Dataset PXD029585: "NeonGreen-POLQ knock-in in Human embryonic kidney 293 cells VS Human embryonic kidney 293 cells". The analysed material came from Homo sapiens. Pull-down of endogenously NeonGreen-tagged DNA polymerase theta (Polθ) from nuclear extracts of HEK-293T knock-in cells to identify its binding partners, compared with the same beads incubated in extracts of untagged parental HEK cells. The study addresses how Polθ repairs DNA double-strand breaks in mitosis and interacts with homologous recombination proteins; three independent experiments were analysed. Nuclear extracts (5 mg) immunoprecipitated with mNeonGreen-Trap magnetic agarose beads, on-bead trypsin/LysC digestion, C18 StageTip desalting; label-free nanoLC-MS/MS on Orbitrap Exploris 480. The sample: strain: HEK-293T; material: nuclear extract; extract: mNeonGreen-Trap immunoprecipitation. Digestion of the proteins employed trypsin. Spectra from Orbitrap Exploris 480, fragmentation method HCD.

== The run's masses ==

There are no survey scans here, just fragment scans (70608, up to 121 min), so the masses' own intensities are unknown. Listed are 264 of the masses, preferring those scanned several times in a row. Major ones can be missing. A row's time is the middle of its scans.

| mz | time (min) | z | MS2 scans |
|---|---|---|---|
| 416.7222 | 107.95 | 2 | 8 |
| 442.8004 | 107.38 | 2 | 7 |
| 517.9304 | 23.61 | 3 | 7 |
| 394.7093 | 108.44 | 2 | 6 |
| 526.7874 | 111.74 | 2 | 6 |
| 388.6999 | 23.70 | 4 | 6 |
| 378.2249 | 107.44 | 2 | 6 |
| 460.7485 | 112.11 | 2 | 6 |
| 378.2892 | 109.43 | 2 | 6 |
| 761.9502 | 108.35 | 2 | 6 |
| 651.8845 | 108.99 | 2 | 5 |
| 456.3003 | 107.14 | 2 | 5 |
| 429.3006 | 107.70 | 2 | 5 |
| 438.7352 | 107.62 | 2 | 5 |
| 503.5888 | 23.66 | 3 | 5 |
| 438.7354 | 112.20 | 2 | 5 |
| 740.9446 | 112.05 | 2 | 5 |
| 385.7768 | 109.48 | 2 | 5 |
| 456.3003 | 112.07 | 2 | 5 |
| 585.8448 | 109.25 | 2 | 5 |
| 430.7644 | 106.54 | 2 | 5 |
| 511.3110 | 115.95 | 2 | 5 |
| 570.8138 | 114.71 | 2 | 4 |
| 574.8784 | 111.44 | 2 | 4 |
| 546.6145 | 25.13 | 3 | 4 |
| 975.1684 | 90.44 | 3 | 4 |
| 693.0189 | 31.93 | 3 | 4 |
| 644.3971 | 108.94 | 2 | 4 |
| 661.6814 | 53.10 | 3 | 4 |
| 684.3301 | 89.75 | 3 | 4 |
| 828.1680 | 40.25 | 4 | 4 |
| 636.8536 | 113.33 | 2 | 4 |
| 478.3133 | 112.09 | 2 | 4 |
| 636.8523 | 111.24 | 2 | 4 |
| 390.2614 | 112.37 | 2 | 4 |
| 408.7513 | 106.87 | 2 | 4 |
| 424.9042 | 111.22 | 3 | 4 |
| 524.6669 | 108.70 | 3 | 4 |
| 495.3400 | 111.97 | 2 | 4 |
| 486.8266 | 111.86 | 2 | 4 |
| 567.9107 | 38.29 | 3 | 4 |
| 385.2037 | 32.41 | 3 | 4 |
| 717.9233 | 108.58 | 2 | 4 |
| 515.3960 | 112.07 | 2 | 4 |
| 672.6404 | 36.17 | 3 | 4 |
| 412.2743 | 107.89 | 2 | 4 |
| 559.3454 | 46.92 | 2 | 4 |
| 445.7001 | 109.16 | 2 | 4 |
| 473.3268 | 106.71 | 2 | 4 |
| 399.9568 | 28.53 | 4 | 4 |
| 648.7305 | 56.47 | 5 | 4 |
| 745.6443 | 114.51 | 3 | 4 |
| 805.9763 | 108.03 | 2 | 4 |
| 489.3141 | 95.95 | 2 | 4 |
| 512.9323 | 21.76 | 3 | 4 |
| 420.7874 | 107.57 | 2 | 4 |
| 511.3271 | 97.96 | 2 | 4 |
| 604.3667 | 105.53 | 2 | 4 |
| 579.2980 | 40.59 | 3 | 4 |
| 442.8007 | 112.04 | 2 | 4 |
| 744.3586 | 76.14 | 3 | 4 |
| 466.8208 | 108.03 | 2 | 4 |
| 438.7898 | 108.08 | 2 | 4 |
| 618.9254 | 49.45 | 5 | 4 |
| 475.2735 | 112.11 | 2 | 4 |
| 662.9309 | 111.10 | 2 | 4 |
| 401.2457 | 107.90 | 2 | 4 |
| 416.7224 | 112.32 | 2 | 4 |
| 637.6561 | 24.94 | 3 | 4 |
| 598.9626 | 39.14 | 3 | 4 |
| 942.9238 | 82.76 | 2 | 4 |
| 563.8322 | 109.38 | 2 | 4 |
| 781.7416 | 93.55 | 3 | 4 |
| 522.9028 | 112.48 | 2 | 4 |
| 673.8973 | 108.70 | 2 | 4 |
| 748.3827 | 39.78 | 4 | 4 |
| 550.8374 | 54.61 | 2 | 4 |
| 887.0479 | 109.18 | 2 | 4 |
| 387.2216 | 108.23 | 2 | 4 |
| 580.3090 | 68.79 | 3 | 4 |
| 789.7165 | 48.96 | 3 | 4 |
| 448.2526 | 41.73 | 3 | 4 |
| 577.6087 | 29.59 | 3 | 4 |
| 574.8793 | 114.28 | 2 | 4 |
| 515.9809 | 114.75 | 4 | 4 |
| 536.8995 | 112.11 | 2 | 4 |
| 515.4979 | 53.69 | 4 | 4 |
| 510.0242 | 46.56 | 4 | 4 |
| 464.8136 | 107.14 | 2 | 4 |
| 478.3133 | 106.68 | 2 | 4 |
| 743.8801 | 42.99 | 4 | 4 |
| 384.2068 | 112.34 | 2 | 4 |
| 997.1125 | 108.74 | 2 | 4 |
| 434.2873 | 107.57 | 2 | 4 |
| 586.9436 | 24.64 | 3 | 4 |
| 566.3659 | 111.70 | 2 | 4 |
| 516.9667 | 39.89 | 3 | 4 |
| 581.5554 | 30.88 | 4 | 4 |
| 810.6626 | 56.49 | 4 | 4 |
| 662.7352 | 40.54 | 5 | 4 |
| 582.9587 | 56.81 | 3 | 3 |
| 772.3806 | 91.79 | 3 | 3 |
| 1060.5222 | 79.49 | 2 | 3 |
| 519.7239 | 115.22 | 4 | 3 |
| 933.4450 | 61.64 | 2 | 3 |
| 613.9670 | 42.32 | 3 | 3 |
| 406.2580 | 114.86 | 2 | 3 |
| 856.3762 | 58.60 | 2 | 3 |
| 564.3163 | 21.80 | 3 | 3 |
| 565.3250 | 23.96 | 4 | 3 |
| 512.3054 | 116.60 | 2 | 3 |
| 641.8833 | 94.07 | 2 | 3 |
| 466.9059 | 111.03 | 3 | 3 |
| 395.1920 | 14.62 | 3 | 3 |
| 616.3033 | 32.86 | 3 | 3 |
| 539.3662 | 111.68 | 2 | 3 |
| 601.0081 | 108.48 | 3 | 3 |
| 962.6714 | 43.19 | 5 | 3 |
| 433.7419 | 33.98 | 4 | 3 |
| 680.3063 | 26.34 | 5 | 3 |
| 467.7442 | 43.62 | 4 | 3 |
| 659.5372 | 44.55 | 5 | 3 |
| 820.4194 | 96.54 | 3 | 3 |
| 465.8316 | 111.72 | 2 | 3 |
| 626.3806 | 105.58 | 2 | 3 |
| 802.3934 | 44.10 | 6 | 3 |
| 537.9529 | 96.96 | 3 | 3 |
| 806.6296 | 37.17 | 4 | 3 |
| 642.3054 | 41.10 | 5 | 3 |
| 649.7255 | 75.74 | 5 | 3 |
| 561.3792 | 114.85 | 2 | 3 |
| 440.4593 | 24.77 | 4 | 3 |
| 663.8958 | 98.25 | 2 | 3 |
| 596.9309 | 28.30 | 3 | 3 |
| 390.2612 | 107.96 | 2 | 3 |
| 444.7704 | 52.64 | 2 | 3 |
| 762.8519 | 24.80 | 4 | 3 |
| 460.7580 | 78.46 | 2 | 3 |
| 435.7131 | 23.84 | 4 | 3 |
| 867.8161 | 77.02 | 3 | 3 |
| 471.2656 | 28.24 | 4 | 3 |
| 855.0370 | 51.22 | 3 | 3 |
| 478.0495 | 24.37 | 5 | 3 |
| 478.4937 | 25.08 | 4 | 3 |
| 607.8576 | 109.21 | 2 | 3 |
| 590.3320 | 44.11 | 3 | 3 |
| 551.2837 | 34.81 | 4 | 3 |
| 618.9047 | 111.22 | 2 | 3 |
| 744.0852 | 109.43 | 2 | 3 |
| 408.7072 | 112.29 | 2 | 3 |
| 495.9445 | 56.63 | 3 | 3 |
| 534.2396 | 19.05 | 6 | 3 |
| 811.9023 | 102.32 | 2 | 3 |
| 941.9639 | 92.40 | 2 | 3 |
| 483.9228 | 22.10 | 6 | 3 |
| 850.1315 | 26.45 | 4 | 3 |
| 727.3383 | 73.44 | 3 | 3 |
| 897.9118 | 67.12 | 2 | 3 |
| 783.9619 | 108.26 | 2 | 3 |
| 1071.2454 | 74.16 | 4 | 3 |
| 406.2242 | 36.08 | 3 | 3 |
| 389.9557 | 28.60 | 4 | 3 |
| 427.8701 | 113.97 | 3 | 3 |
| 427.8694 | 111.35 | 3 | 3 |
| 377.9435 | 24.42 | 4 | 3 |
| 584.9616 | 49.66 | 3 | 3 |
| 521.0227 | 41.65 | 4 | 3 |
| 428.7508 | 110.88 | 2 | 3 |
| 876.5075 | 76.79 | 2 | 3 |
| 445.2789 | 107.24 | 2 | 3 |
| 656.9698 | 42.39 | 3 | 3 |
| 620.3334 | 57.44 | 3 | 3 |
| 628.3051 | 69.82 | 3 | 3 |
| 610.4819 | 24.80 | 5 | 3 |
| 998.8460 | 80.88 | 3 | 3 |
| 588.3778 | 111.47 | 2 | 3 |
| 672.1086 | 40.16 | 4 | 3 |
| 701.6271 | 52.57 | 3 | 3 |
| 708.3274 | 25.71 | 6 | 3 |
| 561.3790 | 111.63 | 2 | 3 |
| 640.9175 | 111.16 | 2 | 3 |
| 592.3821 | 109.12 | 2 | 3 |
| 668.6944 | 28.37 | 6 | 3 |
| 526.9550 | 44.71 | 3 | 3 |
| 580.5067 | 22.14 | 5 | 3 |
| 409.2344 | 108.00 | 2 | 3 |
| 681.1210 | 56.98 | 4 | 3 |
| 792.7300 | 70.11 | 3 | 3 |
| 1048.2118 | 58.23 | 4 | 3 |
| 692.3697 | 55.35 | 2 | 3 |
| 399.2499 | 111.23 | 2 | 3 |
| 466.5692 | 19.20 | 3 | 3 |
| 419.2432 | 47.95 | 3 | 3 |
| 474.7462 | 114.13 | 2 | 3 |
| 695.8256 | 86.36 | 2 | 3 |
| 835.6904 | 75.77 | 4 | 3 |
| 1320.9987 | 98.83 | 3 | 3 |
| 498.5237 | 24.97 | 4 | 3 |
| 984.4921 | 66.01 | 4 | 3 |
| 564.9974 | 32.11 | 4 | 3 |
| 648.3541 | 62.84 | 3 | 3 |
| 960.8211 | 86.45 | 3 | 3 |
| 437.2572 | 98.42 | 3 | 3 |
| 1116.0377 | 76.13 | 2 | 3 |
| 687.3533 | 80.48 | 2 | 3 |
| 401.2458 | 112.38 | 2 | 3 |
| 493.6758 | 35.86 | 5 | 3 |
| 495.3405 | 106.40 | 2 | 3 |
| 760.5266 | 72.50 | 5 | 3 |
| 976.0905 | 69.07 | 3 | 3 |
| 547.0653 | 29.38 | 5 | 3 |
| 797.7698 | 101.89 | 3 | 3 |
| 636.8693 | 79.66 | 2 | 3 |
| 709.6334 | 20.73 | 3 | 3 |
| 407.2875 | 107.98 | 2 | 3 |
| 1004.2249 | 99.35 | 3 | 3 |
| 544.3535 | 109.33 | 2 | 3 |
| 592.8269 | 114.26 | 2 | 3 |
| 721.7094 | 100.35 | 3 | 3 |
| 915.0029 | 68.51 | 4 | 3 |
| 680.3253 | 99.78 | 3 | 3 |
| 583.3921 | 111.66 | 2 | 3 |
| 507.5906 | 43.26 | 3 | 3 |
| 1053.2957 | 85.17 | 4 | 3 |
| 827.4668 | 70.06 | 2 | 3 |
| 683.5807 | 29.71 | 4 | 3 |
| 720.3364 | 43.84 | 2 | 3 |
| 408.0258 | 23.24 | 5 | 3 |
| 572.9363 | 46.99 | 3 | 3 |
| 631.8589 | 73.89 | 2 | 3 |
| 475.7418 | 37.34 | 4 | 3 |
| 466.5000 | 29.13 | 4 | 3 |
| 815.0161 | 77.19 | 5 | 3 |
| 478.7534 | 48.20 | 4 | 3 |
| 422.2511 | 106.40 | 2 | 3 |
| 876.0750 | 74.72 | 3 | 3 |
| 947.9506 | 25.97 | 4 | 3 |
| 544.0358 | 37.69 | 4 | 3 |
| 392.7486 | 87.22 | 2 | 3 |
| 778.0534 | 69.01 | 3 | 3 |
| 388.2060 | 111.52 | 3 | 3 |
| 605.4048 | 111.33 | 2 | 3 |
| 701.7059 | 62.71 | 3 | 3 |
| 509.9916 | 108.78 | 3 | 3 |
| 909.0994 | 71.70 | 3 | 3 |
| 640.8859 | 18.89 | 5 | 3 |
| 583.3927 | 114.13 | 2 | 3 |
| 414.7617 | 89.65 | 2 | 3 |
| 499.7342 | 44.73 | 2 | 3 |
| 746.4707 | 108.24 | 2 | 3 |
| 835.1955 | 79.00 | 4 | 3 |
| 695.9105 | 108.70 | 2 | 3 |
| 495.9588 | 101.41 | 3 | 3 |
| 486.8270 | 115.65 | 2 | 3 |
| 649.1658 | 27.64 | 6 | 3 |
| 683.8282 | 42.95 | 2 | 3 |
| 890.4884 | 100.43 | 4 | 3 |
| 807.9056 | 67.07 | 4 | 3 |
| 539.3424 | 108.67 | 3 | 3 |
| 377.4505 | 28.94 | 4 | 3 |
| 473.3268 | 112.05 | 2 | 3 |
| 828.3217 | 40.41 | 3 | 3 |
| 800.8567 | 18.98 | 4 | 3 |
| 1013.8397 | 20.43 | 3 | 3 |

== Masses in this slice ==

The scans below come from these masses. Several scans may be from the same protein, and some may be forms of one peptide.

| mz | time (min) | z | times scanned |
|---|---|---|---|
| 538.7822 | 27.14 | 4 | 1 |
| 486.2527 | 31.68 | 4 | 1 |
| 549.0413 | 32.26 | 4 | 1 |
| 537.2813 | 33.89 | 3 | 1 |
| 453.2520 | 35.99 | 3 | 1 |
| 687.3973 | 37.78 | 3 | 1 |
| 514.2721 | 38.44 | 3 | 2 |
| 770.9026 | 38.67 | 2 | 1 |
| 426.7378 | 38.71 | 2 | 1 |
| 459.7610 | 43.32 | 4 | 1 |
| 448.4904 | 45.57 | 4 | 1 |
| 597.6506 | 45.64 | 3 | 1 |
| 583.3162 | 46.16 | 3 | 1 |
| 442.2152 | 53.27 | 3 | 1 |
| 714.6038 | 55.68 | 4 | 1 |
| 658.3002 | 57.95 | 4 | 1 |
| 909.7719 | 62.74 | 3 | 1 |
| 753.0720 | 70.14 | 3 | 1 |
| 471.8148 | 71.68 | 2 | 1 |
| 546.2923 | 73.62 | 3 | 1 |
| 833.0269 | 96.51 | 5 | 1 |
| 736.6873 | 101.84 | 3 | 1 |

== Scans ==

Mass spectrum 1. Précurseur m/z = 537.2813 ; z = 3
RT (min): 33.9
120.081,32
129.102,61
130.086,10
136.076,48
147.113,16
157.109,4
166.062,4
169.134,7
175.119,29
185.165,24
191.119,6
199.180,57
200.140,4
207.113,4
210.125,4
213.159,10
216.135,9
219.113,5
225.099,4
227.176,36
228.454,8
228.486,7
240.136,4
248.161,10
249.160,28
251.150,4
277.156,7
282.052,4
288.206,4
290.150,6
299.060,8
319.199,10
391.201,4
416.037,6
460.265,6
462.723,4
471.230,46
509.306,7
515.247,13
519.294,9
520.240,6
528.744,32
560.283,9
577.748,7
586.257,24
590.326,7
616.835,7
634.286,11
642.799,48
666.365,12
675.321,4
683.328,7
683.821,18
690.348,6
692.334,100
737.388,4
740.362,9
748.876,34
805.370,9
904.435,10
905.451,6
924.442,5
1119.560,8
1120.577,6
Marked peaks: 157.11 (y1-H2O); 175.12 (y1); 185.17 (int. LV-CO); 199.18 (a2); 213.16 (int. LV); 227.18 (b2); 460.27 (y3); 471.23 (y7++); 528.74 (y8++); 577.75 (y9-NH3++); 586.26 (y9++); 634.29 (y10-NH3++); 642.80 (y10++); 683.33 (y11-H2O++); 683.82 (y11-NH3++); 692.33 (y11++); 740.36 (y12-NH3++); 748.88 (y12++)
Proposed sequence: ILVLDDTNHERER (99%)

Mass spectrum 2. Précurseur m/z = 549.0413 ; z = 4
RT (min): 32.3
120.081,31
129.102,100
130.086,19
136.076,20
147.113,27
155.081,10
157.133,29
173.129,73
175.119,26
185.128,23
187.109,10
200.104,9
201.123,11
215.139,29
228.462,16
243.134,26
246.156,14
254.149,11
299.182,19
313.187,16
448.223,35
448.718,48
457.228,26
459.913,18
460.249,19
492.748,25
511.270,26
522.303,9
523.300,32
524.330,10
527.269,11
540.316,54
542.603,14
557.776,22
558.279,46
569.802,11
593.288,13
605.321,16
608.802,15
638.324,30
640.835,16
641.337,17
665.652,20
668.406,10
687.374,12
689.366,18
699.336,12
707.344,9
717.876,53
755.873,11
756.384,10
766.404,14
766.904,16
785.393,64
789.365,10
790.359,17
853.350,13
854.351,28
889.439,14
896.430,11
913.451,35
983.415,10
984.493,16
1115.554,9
Marked peaks: 129.10 (y1-H2O); 130.09 (y1-NH3); 147.11 (y1); 201.12 (y2-NH3); 299.18 (b3); 524.33 (b5); 527.27 (b10++); 540.32 (y5); 668.41 (y6)
Proposed sequence: RAAPKEEAEAMNNLKPPQAK (90%)

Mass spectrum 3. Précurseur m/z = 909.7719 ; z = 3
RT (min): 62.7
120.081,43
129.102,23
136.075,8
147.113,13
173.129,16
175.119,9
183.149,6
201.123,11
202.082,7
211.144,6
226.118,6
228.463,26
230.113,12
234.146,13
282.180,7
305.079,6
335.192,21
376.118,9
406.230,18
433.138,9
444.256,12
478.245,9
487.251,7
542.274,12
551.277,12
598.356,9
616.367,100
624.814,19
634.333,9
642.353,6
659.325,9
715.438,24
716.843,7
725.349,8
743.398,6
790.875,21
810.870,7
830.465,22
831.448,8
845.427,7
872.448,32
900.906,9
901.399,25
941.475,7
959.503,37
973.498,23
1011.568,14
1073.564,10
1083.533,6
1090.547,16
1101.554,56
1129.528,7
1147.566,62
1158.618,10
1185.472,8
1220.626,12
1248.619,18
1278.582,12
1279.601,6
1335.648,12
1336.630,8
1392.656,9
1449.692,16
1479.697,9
Marked peaks: 120.08 (immonium F); 129.10 (y1-H2O); 147.11 (y1); 173.13 (a2); 183.15 (int. PL-CO); 201.12 (b2); 202.08 (int. SN); 211.14 (int. PL); 230.11 (int. TQ); 234.15 (y2); 282.18 (int. PLA); 335.19 (y3); 376.12 (int. MED); 406.23 (y4); 433.14 (int. GMED); 444.26 (b4); 478.25 (b9-H2O++); 487.25 (b9++); 542.27 (b10-H2O++); 551.28 (b10++); 598.36 (y6-H2O); 616.37 (y6); 624.81 (b11++); 642.35 (b6); 659.33 (b12-H2O++); 715.44 (y7); 716.84 (b13-NH3++); 725.35 (b13++); 743.40 (b7); 790.88 (b14++); 810.87 (b15-NH3++); 830.47 (y8); 872.45 (b8); 959.50 (y9); 973.50 (b9); 1073.56 (a10); 1083.53 (b10-H2O); 1090.55 (y10); 1101.55 (b10); 1147.57 (y11); 1220.63 (a11); 1248.62 (b11); 1335.65 (b12); 1392.66 (y13); 1449.69 (b13); 1479.70 (y14)
Proposed sequence: SLSRPTTETQFSNMGMEDVPLATSK (99%)

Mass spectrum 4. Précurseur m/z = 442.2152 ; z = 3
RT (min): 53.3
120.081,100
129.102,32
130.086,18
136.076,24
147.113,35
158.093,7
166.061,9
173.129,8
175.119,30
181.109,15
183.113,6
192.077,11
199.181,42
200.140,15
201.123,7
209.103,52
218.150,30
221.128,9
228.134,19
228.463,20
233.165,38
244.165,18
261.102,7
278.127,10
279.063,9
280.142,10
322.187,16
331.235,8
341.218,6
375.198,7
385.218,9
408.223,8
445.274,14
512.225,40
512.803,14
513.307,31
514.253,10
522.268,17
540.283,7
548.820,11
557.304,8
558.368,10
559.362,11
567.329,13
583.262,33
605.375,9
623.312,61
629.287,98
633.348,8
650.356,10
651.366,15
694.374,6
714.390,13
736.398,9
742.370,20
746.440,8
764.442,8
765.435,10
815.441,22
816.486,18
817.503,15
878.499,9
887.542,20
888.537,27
Marked peaks: 136.08 (immonium Y); 158.09 (y1-NH3); 175.12 (y1); 261.10 (y2-NH3); 278.13 (y2); 385.22 (b3); 512.23 (y4); 514.25 (b4); 583.26 (y5); 629.29 (b5); 742.37 (b6)
Proposed sequence: RLDEDLAAYCR (99%)

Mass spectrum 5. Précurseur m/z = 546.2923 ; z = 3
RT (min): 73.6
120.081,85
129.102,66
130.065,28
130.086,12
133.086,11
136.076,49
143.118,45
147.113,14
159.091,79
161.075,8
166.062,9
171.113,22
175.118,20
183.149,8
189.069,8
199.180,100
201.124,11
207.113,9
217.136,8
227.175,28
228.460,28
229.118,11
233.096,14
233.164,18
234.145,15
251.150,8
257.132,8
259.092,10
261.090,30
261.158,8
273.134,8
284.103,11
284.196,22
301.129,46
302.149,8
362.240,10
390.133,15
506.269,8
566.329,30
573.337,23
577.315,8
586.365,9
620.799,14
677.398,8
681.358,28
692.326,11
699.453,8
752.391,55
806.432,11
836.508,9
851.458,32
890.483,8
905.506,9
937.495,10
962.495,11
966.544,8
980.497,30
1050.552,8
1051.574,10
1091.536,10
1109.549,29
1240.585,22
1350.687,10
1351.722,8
Marked peaks: 120.08 (immonium F); 129.10 (y1-H2O); 130.09 (y1-NH3); 143.12 (int. IG-CO); 147.11 (y1); 171.11 (int. IG); 199.18 (a2); 201.12 (int. EV-CO); 227.18 (b2); 229.12 (int. EV); 233.10 (int. ME-CO); 234.15 (y2); 259.09 (int. EE); 261.09 (int. ME); 284.20 (b3); 362.24 (y3); 390.13 (int. MEE); 566.33 (y5); 620.80 (y11++); 681.36 (y6); 752.39 (y7); 851.46 (y8); 962.50 (y9-H2O); 980.50 (y9); 1091.54 (y10-H2O); 1109.55 (y10); 1240.59 (y11)
Proposed sequence: IIGIMEEVADGFKSK (99%)

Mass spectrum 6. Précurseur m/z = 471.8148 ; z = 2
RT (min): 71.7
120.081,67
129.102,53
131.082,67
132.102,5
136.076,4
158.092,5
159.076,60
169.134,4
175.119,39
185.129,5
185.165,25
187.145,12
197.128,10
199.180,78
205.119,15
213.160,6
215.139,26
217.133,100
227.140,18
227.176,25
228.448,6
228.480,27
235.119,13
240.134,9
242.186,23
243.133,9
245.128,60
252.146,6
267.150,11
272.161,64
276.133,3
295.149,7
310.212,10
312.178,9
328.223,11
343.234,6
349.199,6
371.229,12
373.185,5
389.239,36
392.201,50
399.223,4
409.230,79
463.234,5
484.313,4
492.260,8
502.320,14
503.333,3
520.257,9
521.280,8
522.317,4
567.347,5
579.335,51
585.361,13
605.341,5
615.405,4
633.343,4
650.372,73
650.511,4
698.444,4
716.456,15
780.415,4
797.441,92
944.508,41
Marked peaks: 132.10 (y1); 199.18 (a2); 227.18 (b2); 243.13 (y2-H2O); 310.21 (b3-H2O); 328.22 (b3); 371.23 (y3-H2O); 389.24 (y3); 484.31 (y4-H2O); 502.32 (y4); 615.41 (y5); 698.44 (y6-H2O); 716.46 (y6)
Proposed sequence: LLTLIKEL (99%)

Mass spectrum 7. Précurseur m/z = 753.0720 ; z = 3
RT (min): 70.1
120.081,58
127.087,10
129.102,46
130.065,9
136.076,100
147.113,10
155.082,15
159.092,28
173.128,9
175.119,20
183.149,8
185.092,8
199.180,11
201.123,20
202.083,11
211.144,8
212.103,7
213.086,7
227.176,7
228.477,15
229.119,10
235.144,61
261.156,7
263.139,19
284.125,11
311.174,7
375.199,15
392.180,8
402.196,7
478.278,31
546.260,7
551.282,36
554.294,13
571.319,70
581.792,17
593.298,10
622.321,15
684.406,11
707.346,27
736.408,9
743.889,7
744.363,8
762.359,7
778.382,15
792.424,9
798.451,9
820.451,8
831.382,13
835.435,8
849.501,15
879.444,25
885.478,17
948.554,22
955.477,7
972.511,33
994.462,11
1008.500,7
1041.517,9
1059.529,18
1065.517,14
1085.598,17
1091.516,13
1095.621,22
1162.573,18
Marked peaks: 129.10 (y1-H2O); 147.11 (y1); 173.13 (a2); 201.12 (b2); 261.16 (y2); 311.17 (int. PVN); 375.20 (y3); 402.20 (b4); 554.29 (y5-NH3); 571.32 (y5); 684.41 (y6); 744.36 (b8-H2O); 762.36 (b8); 798.45 (y7); 831.38 (b9-H2O); 885.48 (y8); 955.48 (y9-NH3); 972.51 (y9); 1041.52 (b11-H2O); 1059.53 (b11); 1085.60 (y10)
Proposed sequence: LSNSSSSVSPLILSSNLPVNNK (99%)
Probably co-isolated: YVEVFKSNNVEMDWVLKHTGPNSPDTANDGFVR (5+, m/z 753.97): 175.12 (y1); 263.14 (b2); 392.18 (b3); 478.28 (y4); 707.35 (y6); 778.38 (y7); 994.46 (y9); 1091.52 (y10)

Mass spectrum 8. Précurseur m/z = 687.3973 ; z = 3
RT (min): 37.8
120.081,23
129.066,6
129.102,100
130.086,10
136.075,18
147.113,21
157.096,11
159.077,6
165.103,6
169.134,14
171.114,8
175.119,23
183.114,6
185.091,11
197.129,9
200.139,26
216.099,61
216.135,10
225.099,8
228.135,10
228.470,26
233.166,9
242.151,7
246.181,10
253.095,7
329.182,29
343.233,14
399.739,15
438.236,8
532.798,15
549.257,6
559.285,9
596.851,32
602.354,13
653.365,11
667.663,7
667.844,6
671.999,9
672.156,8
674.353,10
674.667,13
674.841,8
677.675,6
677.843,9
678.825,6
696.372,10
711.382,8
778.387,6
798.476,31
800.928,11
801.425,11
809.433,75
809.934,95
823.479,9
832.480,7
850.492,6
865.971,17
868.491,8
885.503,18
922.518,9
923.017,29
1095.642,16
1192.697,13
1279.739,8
Marked peaks: 129.10 (y1-H2O); 130.09 (y1-NH3); 147.11 (y1); 157.10 (b3++); 216.14 (b2); 246.18 (y2); 343.23 (y3); 399.74 (y8++); 438.24 (int. PSGPV); 596.85 (y12++); 602.35 (y6); 653.37 (b7); 798.48 (y8); 850.49 (b9-H2O); 868.49 (b9); 885.50 (y9); 923.02 (y19++); 1095.64 (y11); 1192.70 (y12); 1279.74 (y13)
Proposed sequence: KSPSGPVKSPPLSPVGTTPVK (99%)

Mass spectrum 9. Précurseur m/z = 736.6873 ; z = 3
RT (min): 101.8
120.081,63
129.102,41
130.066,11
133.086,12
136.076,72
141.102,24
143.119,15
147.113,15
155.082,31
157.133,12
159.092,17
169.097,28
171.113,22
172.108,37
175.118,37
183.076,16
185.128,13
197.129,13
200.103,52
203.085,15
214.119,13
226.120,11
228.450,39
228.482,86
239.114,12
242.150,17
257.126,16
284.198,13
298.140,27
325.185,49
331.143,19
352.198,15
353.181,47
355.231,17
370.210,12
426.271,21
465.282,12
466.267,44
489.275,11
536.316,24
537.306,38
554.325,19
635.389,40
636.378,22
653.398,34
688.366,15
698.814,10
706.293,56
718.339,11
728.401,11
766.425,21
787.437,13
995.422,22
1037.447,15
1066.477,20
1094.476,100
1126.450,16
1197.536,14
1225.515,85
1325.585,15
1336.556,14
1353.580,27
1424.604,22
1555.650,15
Marked peaks: 136.08 (immonium Y); 143.12 (int. GL-CO); 157.13 (int. LA-CO); 171.11 (int. GL); 172.11 (a2); 175.12 (y1); 183.08 (b2-NH3); 185.13 (int. LA); 200.10 (b2); 203.09 (int. MA); 239.11 (b3-H2O); 242.15 (int. AGL); 257.13 (b3); 284.20 (int. GLL); 331.14 (int. MAQ); 352.20 (b4-H2O); 353.18 (b4-NH3); 355.23 (int. AGLL); 370.21 (b4); 465.28 (b5-H2O); 466.27 (b5-NH3); 536.32 (b6-H2O); 537.31 (b6-NH3); 554.33 (b6); 635.39 (b7-H2O); 636.38 (b7-NH3); 653.40 (b7); 766.43 (b8-H2O); 1037.45 (y9); 1094.48 (y10); 1225.52 (y11); 1336.56 (y12-NH3); 1353.58 (y12); 1424.60 (y13); 1555.65 (y14)
Proposed sequence: QAGLLAVMAQMGCYVP[Oxidation]AE[Dehydrated]VCR (40%); alternatively another sequence or form (60%)

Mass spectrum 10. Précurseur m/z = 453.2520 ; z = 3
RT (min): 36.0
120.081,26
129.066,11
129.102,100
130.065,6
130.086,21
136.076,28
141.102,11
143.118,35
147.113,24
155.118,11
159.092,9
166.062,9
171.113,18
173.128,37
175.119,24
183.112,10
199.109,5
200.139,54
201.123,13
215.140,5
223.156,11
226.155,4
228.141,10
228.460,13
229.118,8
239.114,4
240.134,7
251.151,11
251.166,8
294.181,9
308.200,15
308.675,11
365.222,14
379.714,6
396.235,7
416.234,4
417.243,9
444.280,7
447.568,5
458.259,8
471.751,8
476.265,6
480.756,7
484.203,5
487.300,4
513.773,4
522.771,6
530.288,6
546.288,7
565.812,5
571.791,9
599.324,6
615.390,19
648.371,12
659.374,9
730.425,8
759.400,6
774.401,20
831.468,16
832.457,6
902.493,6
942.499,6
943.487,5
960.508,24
Marked peaks: 129.10 (y1-H2O); 130.09 (y1-NH3); 147.11 (y1); 200.14 (a2); 308.20 (y5++); 416.23 (y7++); 471.75 (y8-H2O++); 480.76 (y8++); 530.29 (y9++); 565.81 (y10++); 615.39 (y5); 730.43 (y6); 831.47 (y7); 942.50 (y8-H2O); 943.49 (y8-NH3); 960.51 (y8)
Proposed sequence: NIAVETDVRVNK (99%)
Probably co-isolated: TVEEKDLEIER (3+, m/z 454.24): 175.12 (y1); 201.12 (b2); 417.24 (y3); 546.29 (y4); 659.37 (y5); 774.40 (y6); 902.49 (y7)

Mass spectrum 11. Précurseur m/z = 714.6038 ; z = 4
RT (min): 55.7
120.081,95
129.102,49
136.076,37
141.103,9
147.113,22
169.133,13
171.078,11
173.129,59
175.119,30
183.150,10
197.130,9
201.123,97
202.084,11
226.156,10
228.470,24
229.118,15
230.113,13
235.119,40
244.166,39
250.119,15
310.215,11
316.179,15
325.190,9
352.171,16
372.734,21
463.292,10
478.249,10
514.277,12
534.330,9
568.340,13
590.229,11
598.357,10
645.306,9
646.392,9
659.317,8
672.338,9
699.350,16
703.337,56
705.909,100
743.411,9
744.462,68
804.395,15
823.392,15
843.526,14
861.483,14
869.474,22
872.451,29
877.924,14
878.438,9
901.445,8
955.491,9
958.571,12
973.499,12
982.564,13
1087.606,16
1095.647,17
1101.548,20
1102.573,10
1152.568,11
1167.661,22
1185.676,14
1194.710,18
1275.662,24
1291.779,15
Against scan 3, this peptide measures about 128.09 Da heavier. The peaks in common include scan 3's b2, b7, b8, b9, b10 and y1. Shifted by that mass: that scan's y3 to 463.29 (y4 here), y4 to 534.33 (y5 here), y6 to 744.46 (y7 here), y7 to 843.53 (y8 here), y8 to 958.57 (y9 here).
Marked peaks: 120.08 (immonium F); 129.10 (y1-H2O); 147.11 (y1); 169.13 (int. VP-CO); 173.13 (a2); 197.13 (int. VP); 201.12 (b2); 202.08 (int. SN); 230.11 (int. TQ); 310.22 (int. VPL); 372.73 (y7++); 463.29 (y4); 478.25 (b9-H2O++); 534.33 (y5); 598.36 (int. PLATSK); 659.32 (b12-H2O++); 743.41 (b7); 744.46 (y7); 804.40 (y15++); 843.53 (y8); 872.45 (b8); 877.92 (y16++); 955.49 (b9-H2O); 958.57 (y9); 973.50 (b9); 1087.61 (y10); 1101.55 (b10); 1275.66 (y12)
Proposed sequence: SLSRPTTETQFSNMGMEDVPLATSKK (99%)

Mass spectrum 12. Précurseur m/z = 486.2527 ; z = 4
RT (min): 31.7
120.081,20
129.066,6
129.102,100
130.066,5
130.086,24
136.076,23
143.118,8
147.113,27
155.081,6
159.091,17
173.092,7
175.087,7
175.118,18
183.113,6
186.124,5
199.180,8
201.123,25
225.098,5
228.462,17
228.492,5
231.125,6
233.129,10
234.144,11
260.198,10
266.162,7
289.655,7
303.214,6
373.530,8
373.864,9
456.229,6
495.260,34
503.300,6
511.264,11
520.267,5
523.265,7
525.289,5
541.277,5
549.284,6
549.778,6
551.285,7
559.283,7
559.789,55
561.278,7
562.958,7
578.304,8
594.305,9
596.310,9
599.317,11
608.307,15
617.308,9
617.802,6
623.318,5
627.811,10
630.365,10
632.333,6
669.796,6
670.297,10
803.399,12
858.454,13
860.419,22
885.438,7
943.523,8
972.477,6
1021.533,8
Marked peaks: 129.10 (y1-H2O); 130.09 (y1-NH3); 136.08 (immonium Y); 147.11 (y1); 159.09 (immonium W); 234.14 (y2); 266.16 (b2); 289.66 (b5-H2O++); 373.53 (y9+++); 373.86 (y9+++ 13C); 495.26 (b4); 511.26 (y8++); 551.29 (y9-NH3++); 559.79 (y9++); 578.30 (b5-H2O); 596.31 (b5); 608.31 (y10-H2O++); 617.31 (y10++); 858.45 (y7); 1021.53 (y8)
Proposed sequence: KHTQTLDPYNRPWASK (99%)

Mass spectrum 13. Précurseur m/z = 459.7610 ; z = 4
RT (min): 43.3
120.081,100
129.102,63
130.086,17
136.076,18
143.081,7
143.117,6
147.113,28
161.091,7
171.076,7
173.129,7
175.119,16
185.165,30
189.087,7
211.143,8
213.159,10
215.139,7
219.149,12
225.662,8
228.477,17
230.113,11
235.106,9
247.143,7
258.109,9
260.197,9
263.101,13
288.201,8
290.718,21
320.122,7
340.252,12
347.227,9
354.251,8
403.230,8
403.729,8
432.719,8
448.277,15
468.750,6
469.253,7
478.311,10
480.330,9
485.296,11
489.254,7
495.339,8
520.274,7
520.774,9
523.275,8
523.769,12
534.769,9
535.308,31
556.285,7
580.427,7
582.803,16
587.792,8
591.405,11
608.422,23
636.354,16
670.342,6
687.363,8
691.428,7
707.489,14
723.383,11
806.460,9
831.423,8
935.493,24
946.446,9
Marked peaks: 120.08 (immonium F); 129.10 (y1-H2O); 130.09 (y1-NH3); 147.11 (y1); 260.20 (y2); 320.12 (int. FDG); 347.23 (y3); 354.25 (b6++); 448.28 (y4); 478.31 (b4-NH3); 480.33 (int. RPLI); 485.30 (b8++); 495.34 (b4); 535.31 (y5); 580.43 (a5); 591.41 (b5-NH3); 608.42 (b5); 636.35 (y6); 707.49 (b6); 723.38 (y7)
Proposed sequence: KRPLIVFDGSSTSTSIK (99%)

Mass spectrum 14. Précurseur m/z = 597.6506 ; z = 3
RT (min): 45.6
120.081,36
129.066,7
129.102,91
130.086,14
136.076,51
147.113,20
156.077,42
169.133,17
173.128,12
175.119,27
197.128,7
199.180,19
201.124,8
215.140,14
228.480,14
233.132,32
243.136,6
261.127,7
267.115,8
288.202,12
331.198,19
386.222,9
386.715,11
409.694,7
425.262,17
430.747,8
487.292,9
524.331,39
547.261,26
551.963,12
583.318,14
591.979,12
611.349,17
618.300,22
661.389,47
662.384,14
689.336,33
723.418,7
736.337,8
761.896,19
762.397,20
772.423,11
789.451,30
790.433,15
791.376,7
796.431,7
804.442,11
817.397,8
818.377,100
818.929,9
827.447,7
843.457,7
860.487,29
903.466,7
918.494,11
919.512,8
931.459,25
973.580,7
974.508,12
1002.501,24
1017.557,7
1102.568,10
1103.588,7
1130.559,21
Marked peaks: 120.08 (immonium F); 156.08 (y1); 215.14 (int. EL-CO); 243.14 (int. EL); 331.20 (y5++); 386.72 (y6-NH3++); 409.69 (b7++); 425.26 (y3); 430.75 (y7++); 487.29 (y8++); 524.33 (y4); 547.26 (b4); 591.98 (p-NH3+++); 618.30 (b5); 661.39 (y5); 689.34 (b6); 761.90 (b13++); 762.40 (b13++ 13C); 772.42 (y6-NH3); 789.45 (y6); 818.38 (b7); 843.46 (y7-NH3); 860.49 (y7); 903.47 (a8); 931.46 (b8); 973.58 (y8); 974.51 (a9); 1002.50 (b9); 1102.57 (a10); 1130.56 (b10)
Proposed sequence: RFQDAAELAQHVRLH (99%)

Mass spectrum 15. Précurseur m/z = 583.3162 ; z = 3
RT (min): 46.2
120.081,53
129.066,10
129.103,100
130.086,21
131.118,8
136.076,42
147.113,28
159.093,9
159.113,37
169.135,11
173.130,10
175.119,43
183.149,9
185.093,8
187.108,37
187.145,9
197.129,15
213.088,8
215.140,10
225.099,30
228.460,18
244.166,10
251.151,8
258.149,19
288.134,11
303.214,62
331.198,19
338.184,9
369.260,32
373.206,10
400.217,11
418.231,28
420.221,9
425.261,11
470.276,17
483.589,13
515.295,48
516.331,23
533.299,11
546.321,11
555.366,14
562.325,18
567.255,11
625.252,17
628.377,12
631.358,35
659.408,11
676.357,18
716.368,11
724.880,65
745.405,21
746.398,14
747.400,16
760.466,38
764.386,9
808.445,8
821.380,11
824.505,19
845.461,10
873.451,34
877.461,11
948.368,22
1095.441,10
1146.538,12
Marked peaks: 159.11 (a2); 175.12 (y1); 187.11 (b2); 258.15 (y4++); 303.21 (y2); 483.59 (y14+++); 515.30 (y4); 628.38 (y5); 676.36 (y13++); 716.37 (y14-NH3++); 724.88 (y14++); 824.51 (y7)
Proposed sequence: SVLPPDGNGSPVLPDKR (99%)
Probably co-isolated: RLVFDNQLTIKSPSK (3+, m/z 582.67): 147.11 (y1); 331.20 (y3); 369.26 (b3); 418.23 (y4); 516.33 (b4); 546.32 (y5); 631.36 (b5); 659.41 (y6); 745.41 (b6)

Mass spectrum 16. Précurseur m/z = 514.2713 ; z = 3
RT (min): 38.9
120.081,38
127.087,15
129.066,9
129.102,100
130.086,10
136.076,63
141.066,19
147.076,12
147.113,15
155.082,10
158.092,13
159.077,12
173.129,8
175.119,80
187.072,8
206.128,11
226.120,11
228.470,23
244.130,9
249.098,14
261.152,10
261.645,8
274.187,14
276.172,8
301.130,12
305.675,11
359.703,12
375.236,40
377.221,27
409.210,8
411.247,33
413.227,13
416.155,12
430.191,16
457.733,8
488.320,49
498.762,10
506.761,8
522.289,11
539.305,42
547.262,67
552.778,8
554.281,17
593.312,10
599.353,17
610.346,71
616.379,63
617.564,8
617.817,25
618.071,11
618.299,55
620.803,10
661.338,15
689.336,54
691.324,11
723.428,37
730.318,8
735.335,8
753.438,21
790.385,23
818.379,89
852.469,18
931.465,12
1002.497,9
Relative to scan 14, this peptide measures about 250.14 Da lighter. The peaks in common include that scan's b4, b5, b6, b7, b8 and b9. Shifted by that mass, divided by the ion's charge: scan 14's y3 to 175.12 (y1 here), y4 to 274.19 (y2 here), y5 to 411.25 (y3 here), y5++ to 206.13 (y3++ here), y6 to 539.31 (y4 here).
Marked peaks: 120.08 (immonium F); 158.09 (y1-NH3); 159.08 (int. DA-CO); 175.12 (y1); 187.07 (int. DA); 206.13 (y3++); 261.65 (y4-NH3++); 274.19 (y2); 305.68 (y5++); 411.25 (y3); 539.31 (y4); 547.26 (b4); 593.31 (y5-NH3); 610.35 (y5); 618.30 (b5); 661.34 (a6); 689.34 (b6); 723.43 (y6); 790.39 (a7); 818.38 (b7); 852.47 (y7); 931.47 (b8); 1002.50 (b9)
Proposed sequence: RFQDAAELAQHVR (99%)

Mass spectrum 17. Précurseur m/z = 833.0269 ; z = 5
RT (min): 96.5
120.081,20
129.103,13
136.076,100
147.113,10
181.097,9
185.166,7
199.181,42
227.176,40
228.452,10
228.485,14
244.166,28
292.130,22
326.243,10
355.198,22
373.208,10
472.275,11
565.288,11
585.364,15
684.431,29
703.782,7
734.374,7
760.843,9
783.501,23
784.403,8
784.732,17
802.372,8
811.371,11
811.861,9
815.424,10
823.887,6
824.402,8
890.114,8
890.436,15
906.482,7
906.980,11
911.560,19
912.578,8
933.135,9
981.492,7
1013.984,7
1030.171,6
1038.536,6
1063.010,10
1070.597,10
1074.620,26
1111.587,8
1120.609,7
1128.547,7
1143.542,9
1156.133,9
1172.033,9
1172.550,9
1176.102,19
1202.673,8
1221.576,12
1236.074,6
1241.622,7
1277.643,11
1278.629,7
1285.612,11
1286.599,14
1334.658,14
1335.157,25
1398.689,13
Marked peaks: 120.08 (immonium F); 129.10 (y1-H2O); 136.08 (immonium Y); 147.11 (y1); 199.18 (a2); 227.18 (b2); 244.17 (y2); 292.13 (int. QY); 326.24 (b3); 355.20 (y3-H2O); 373.21 (y3); 472.28 (y4); 585.36 (y5); 684.43 (y6); 783.50 (y7); 784.40 (b19+++); 784.73 (b19+++ 13C); 890.11 (b22+++); 911.56 (y8); 981.49 (b16++); 1074.62 (y9); 1111.59 (b18++); 1176.10 (b19++); 1202.67 (y10); 1241.62 (b20++); 1334.66 (b22++); 1335.16 (b22++ 13C); 1398.69 (b23++)
Proposed sequence: ILVLDDTNHERERLEQLFEMADQYQYQVVLVEPK (99%)

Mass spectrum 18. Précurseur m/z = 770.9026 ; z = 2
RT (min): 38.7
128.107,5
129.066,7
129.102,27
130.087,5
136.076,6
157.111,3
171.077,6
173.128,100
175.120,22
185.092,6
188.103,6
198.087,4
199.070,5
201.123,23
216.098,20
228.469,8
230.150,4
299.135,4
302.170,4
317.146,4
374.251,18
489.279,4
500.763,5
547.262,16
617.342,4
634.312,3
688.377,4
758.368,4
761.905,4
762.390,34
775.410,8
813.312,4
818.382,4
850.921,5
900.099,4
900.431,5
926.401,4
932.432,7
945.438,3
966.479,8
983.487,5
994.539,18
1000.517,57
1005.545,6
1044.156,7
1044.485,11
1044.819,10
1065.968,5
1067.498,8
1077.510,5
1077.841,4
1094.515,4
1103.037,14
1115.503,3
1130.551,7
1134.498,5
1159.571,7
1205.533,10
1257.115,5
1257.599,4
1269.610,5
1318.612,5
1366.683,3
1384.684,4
The same neutral mass as scan 16, in a different charge state and at about the same time. Recurring here: that scan's b4, b7 and y1.
Marked peaks: 175.12 (y1); 547.26 (b4); 634.31 (b11++); 761.91 (p-H2O++); 762.39 (p-NH3++); 818.38 (b7); 994.54 (y9); 1130.55 (b10); 1366.68 (b12); 1384.68 (y12)
Proposed sequence: RFQDAAELAQHVR (99%)

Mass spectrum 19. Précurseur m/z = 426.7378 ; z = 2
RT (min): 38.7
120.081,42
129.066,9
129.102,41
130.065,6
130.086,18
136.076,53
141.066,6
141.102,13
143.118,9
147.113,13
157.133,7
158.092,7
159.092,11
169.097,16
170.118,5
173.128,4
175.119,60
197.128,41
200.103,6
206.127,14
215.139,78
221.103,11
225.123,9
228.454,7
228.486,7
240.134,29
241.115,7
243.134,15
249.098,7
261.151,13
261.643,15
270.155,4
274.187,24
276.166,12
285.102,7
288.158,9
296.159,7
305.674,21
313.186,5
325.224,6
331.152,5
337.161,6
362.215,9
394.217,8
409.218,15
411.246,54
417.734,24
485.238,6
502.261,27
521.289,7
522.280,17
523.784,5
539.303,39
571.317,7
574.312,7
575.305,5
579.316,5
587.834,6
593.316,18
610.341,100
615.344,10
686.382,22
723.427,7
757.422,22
Relative to scan 16, this peptide measures about 688.33 Da lighter. Recurring here: that scan's y1, y2, y3, y4, y5, y5++ and y6. Shifted by that mass: that scan's b8 to 243.13 (b2 here).
Marked peaks: 158.09 (y1-NH3); 175.12 (y1); 200.10 (int. AQ); 215.14 (a2); 225.12 (b2-H2O); 243.13 (b2); 261.64 (y4-NH3++); 270.16 (y4++); 274.19 (y2); 296.16 (b3-H2O); 305.67 (y5++); 313.19 (int. LAQ); 337.16 (int. AQH); 362.22 (y6++); 394.22 (y3-NH3); 411.25 (y3); 417.73 (p-H2O++); 521.29 (y4-H2O); 522.28 (y4-NH3); 539.30 (y4); 593.32 (y5-NH3); 610.34 (y5); 723.43 (y6)
Proposed sequence: ELAQHVR (99%)

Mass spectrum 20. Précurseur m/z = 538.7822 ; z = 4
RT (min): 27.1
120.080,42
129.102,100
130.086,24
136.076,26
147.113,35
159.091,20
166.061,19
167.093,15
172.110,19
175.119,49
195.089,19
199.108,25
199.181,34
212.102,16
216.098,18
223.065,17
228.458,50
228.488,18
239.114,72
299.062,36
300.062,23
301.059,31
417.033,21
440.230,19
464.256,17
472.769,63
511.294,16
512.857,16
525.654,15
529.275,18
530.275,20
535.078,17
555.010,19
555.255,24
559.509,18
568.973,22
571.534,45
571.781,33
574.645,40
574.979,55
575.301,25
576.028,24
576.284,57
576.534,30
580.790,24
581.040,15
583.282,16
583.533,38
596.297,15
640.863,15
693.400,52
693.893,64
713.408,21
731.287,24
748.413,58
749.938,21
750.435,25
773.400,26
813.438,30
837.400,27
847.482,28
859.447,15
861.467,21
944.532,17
Marked peaks: none
Proposed sequence: no peptide assigned

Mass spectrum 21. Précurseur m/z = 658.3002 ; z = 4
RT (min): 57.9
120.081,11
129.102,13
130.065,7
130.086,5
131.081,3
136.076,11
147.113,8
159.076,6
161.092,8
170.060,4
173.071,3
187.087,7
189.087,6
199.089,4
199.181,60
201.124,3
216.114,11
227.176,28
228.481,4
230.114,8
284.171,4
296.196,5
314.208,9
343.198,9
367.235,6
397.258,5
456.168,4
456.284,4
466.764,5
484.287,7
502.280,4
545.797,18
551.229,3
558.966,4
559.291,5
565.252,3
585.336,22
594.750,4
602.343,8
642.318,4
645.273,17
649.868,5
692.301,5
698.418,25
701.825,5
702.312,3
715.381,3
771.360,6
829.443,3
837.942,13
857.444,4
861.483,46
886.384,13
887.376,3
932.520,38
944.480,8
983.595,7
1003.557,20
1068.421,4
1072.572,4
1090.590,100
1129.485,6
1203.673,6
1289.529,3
Marked peaks: none
Proposed sequence: none found
A peptide near this m/z would explain some peaks: LLSAAYITSHLK (2+, m/z 658.88): 147.11 (y1); 227.18 (b2); 314.21 (b3); 397.26 (y3); 456.28 (b5); 484.29 (y4); 585.34 (y5); 698.42 (y6); 861.48 (y7); 932.52 (y8); 1003.56 (y9); 1090.59 (y10); 1203.67 (y11)

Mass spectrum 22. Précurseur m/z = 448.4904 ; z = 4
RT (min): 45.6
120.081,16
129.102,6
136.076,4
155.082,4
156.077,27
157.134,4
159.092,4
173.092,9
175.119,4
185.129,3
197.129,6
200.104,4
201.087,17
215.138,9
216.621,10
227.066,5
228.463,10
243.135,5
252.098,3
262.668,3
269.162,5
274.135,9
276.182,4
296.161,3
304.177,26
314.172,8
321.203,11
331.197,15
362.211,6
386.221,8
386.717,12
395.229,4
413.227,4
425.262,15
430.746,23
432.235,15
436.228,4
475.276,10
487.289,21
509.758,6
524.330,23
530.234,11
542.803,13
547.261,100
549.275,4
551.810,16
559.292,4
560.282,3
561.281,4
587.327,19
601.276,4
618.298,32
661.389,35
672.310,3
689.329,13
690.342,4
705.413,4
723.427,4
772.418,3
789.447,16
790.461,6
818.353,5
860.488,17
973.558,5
Same neutral mass as scan 14, in a different charge state and at about the same time. The peaks in common include that scan's y3, y4, y5, y5++, y6, y7, y7++ and y8++.
Marked peaks: 120.08 (immonium F); 156.08 (y1); 157.13 (int. LA-CO); 173.09 (int. AE-CO); 185.13 (int. LA); 200.10 (int. AQ); 201.09 (int. AE); 215.14 (int. EL-CO); 216.62 (b3++); 243.14 (int. EL); 262.67 (y4++); 269.16 (y2); 274.14 (b4++); 276.18 (a2); 296.16 (int. AEL-H2O); 304.18 (b2); 314.17 (int. AEL); 331.20 (y5++); 386.72 (y6-NH3++); 395.23 (y6++); 425.26 (y3); 430.75 (y7++); 432.24 (b3); 436.23 (int. AQHV); 487.29 (y8++); 524.33 (y4); 530.23 (b4-NH3); 542.80 (y9-H2O++); 547.26 (b4); 551.81 (y9++); 587.33 (y10++); 601.28 (b5-NH3); 618.30 (b5); 661.39 (y5); 672.31 (b6-NH3); 689.33 (b6); 772.42 (y6-NH3); 789.45 (y6); 860.49 (y7)
Proposed sequence: RFQDAAELAQHVRLH (99%)

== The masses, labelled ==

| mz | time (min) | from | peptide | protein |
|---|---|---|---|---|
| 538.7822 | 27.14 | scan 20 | unknown | - |
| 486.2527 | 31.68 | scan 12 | KHTQTLDPYNRPWASK | ZNF318 |
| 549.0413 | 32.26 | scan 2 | RAAPKEEAEAMNNLKPPQAK | C2orf49 |
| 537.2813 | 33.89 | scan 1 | ILVLDDTNHERER | CNP |
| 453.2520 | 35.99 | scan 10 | NIAVETDVRVNK | C2orf49 |
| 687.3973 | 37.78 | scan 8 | KSPSGPVKSPPLSPVGTTPVK | C2orf49 |
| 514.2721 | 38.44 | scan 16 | RFQDAAELAQHVR | ZNF580 |
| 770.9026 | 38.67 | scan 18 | RFQDAAELAQHVR | ZNF580 |
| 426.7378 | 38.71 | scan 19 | ELAQHVR | ZNF580 |
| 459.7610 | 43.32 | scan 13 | KRPLIVFDGSSTSTSIK | C2orf49 |
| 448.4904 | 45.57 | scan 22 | RFQDAAELAQHVRLH | ZNF580 |
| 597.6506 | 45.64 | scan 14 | RFQDAAELAQHVRLH | ZNF580 |
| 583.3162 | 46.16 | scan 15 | SVLPPDGNGSPVLPDKR | ARL6IP6 |
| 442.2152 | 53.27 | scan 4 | RLDEDLAAYCR | CNP |
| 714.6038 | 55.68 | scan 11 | SLSRPTTETQFSNMGMEDVPLATSKK | SPATS2 |
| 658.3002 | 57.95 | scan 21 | unknown | - |
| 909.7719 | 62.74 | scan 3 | SLSRPTTETQFSNMGMEDVPLATSK | SPATS2 |
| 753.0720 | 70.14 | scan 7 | LSNSSSSVSPLILSSNLPVNNK | C2orf49 |
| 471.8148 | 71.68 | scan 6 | LLTLIKEL | MSH6 |
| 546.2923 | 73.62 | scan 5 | IIGIMEEVADGFKSK | MSH6 |
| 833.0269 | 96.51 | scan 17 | ILVLDDTNHERERLEQLFEMADQYQYQVVLVEPK | CNP |
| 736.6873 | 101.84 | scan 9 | QAGLLAVMAQMGCYVP[Oxidation]AE[Dehydrated]VCR (only a guess) | MSH6, if the peptide is right |

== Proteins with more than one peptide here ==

- Scans 1, 4 and 17: 3 peptides of 2',3'-cyclic-nucleotide 3'-phosphodiesterase (CNP, P09543). These scans cover residues 102-112 and 118-151 of its 421 residues.
- Scans 2, 7, 8, 10 and 13: 5 peptides of Ashwin (C2orf49, Q9BVC5). These scans cover residues 35-46, 98-114, 142-163, 181-201 and 204-223 of its 232 residues.
- Scans 3 and 11: 2 peptides of Spermatogenesis-associated serine-rich protein 2 (SPATS2, Q86XZ4). These scans cover residues 208-233 of its 545 residues.
- Scans 5 and 6: 2 peptides of DNA mismatch repair protein Msh6 (MSH6, P52701). These scans cover residues 871-885 and 1353-1360 of its 1360 residues. Scan 9 may belong here too.
- Scans 14, 16, 18, 19 and 22: 3 peptides of Zinc finger protein 580 (ZNF580, Q9UK33). These scans cover residues 158-172 of its 172 residues.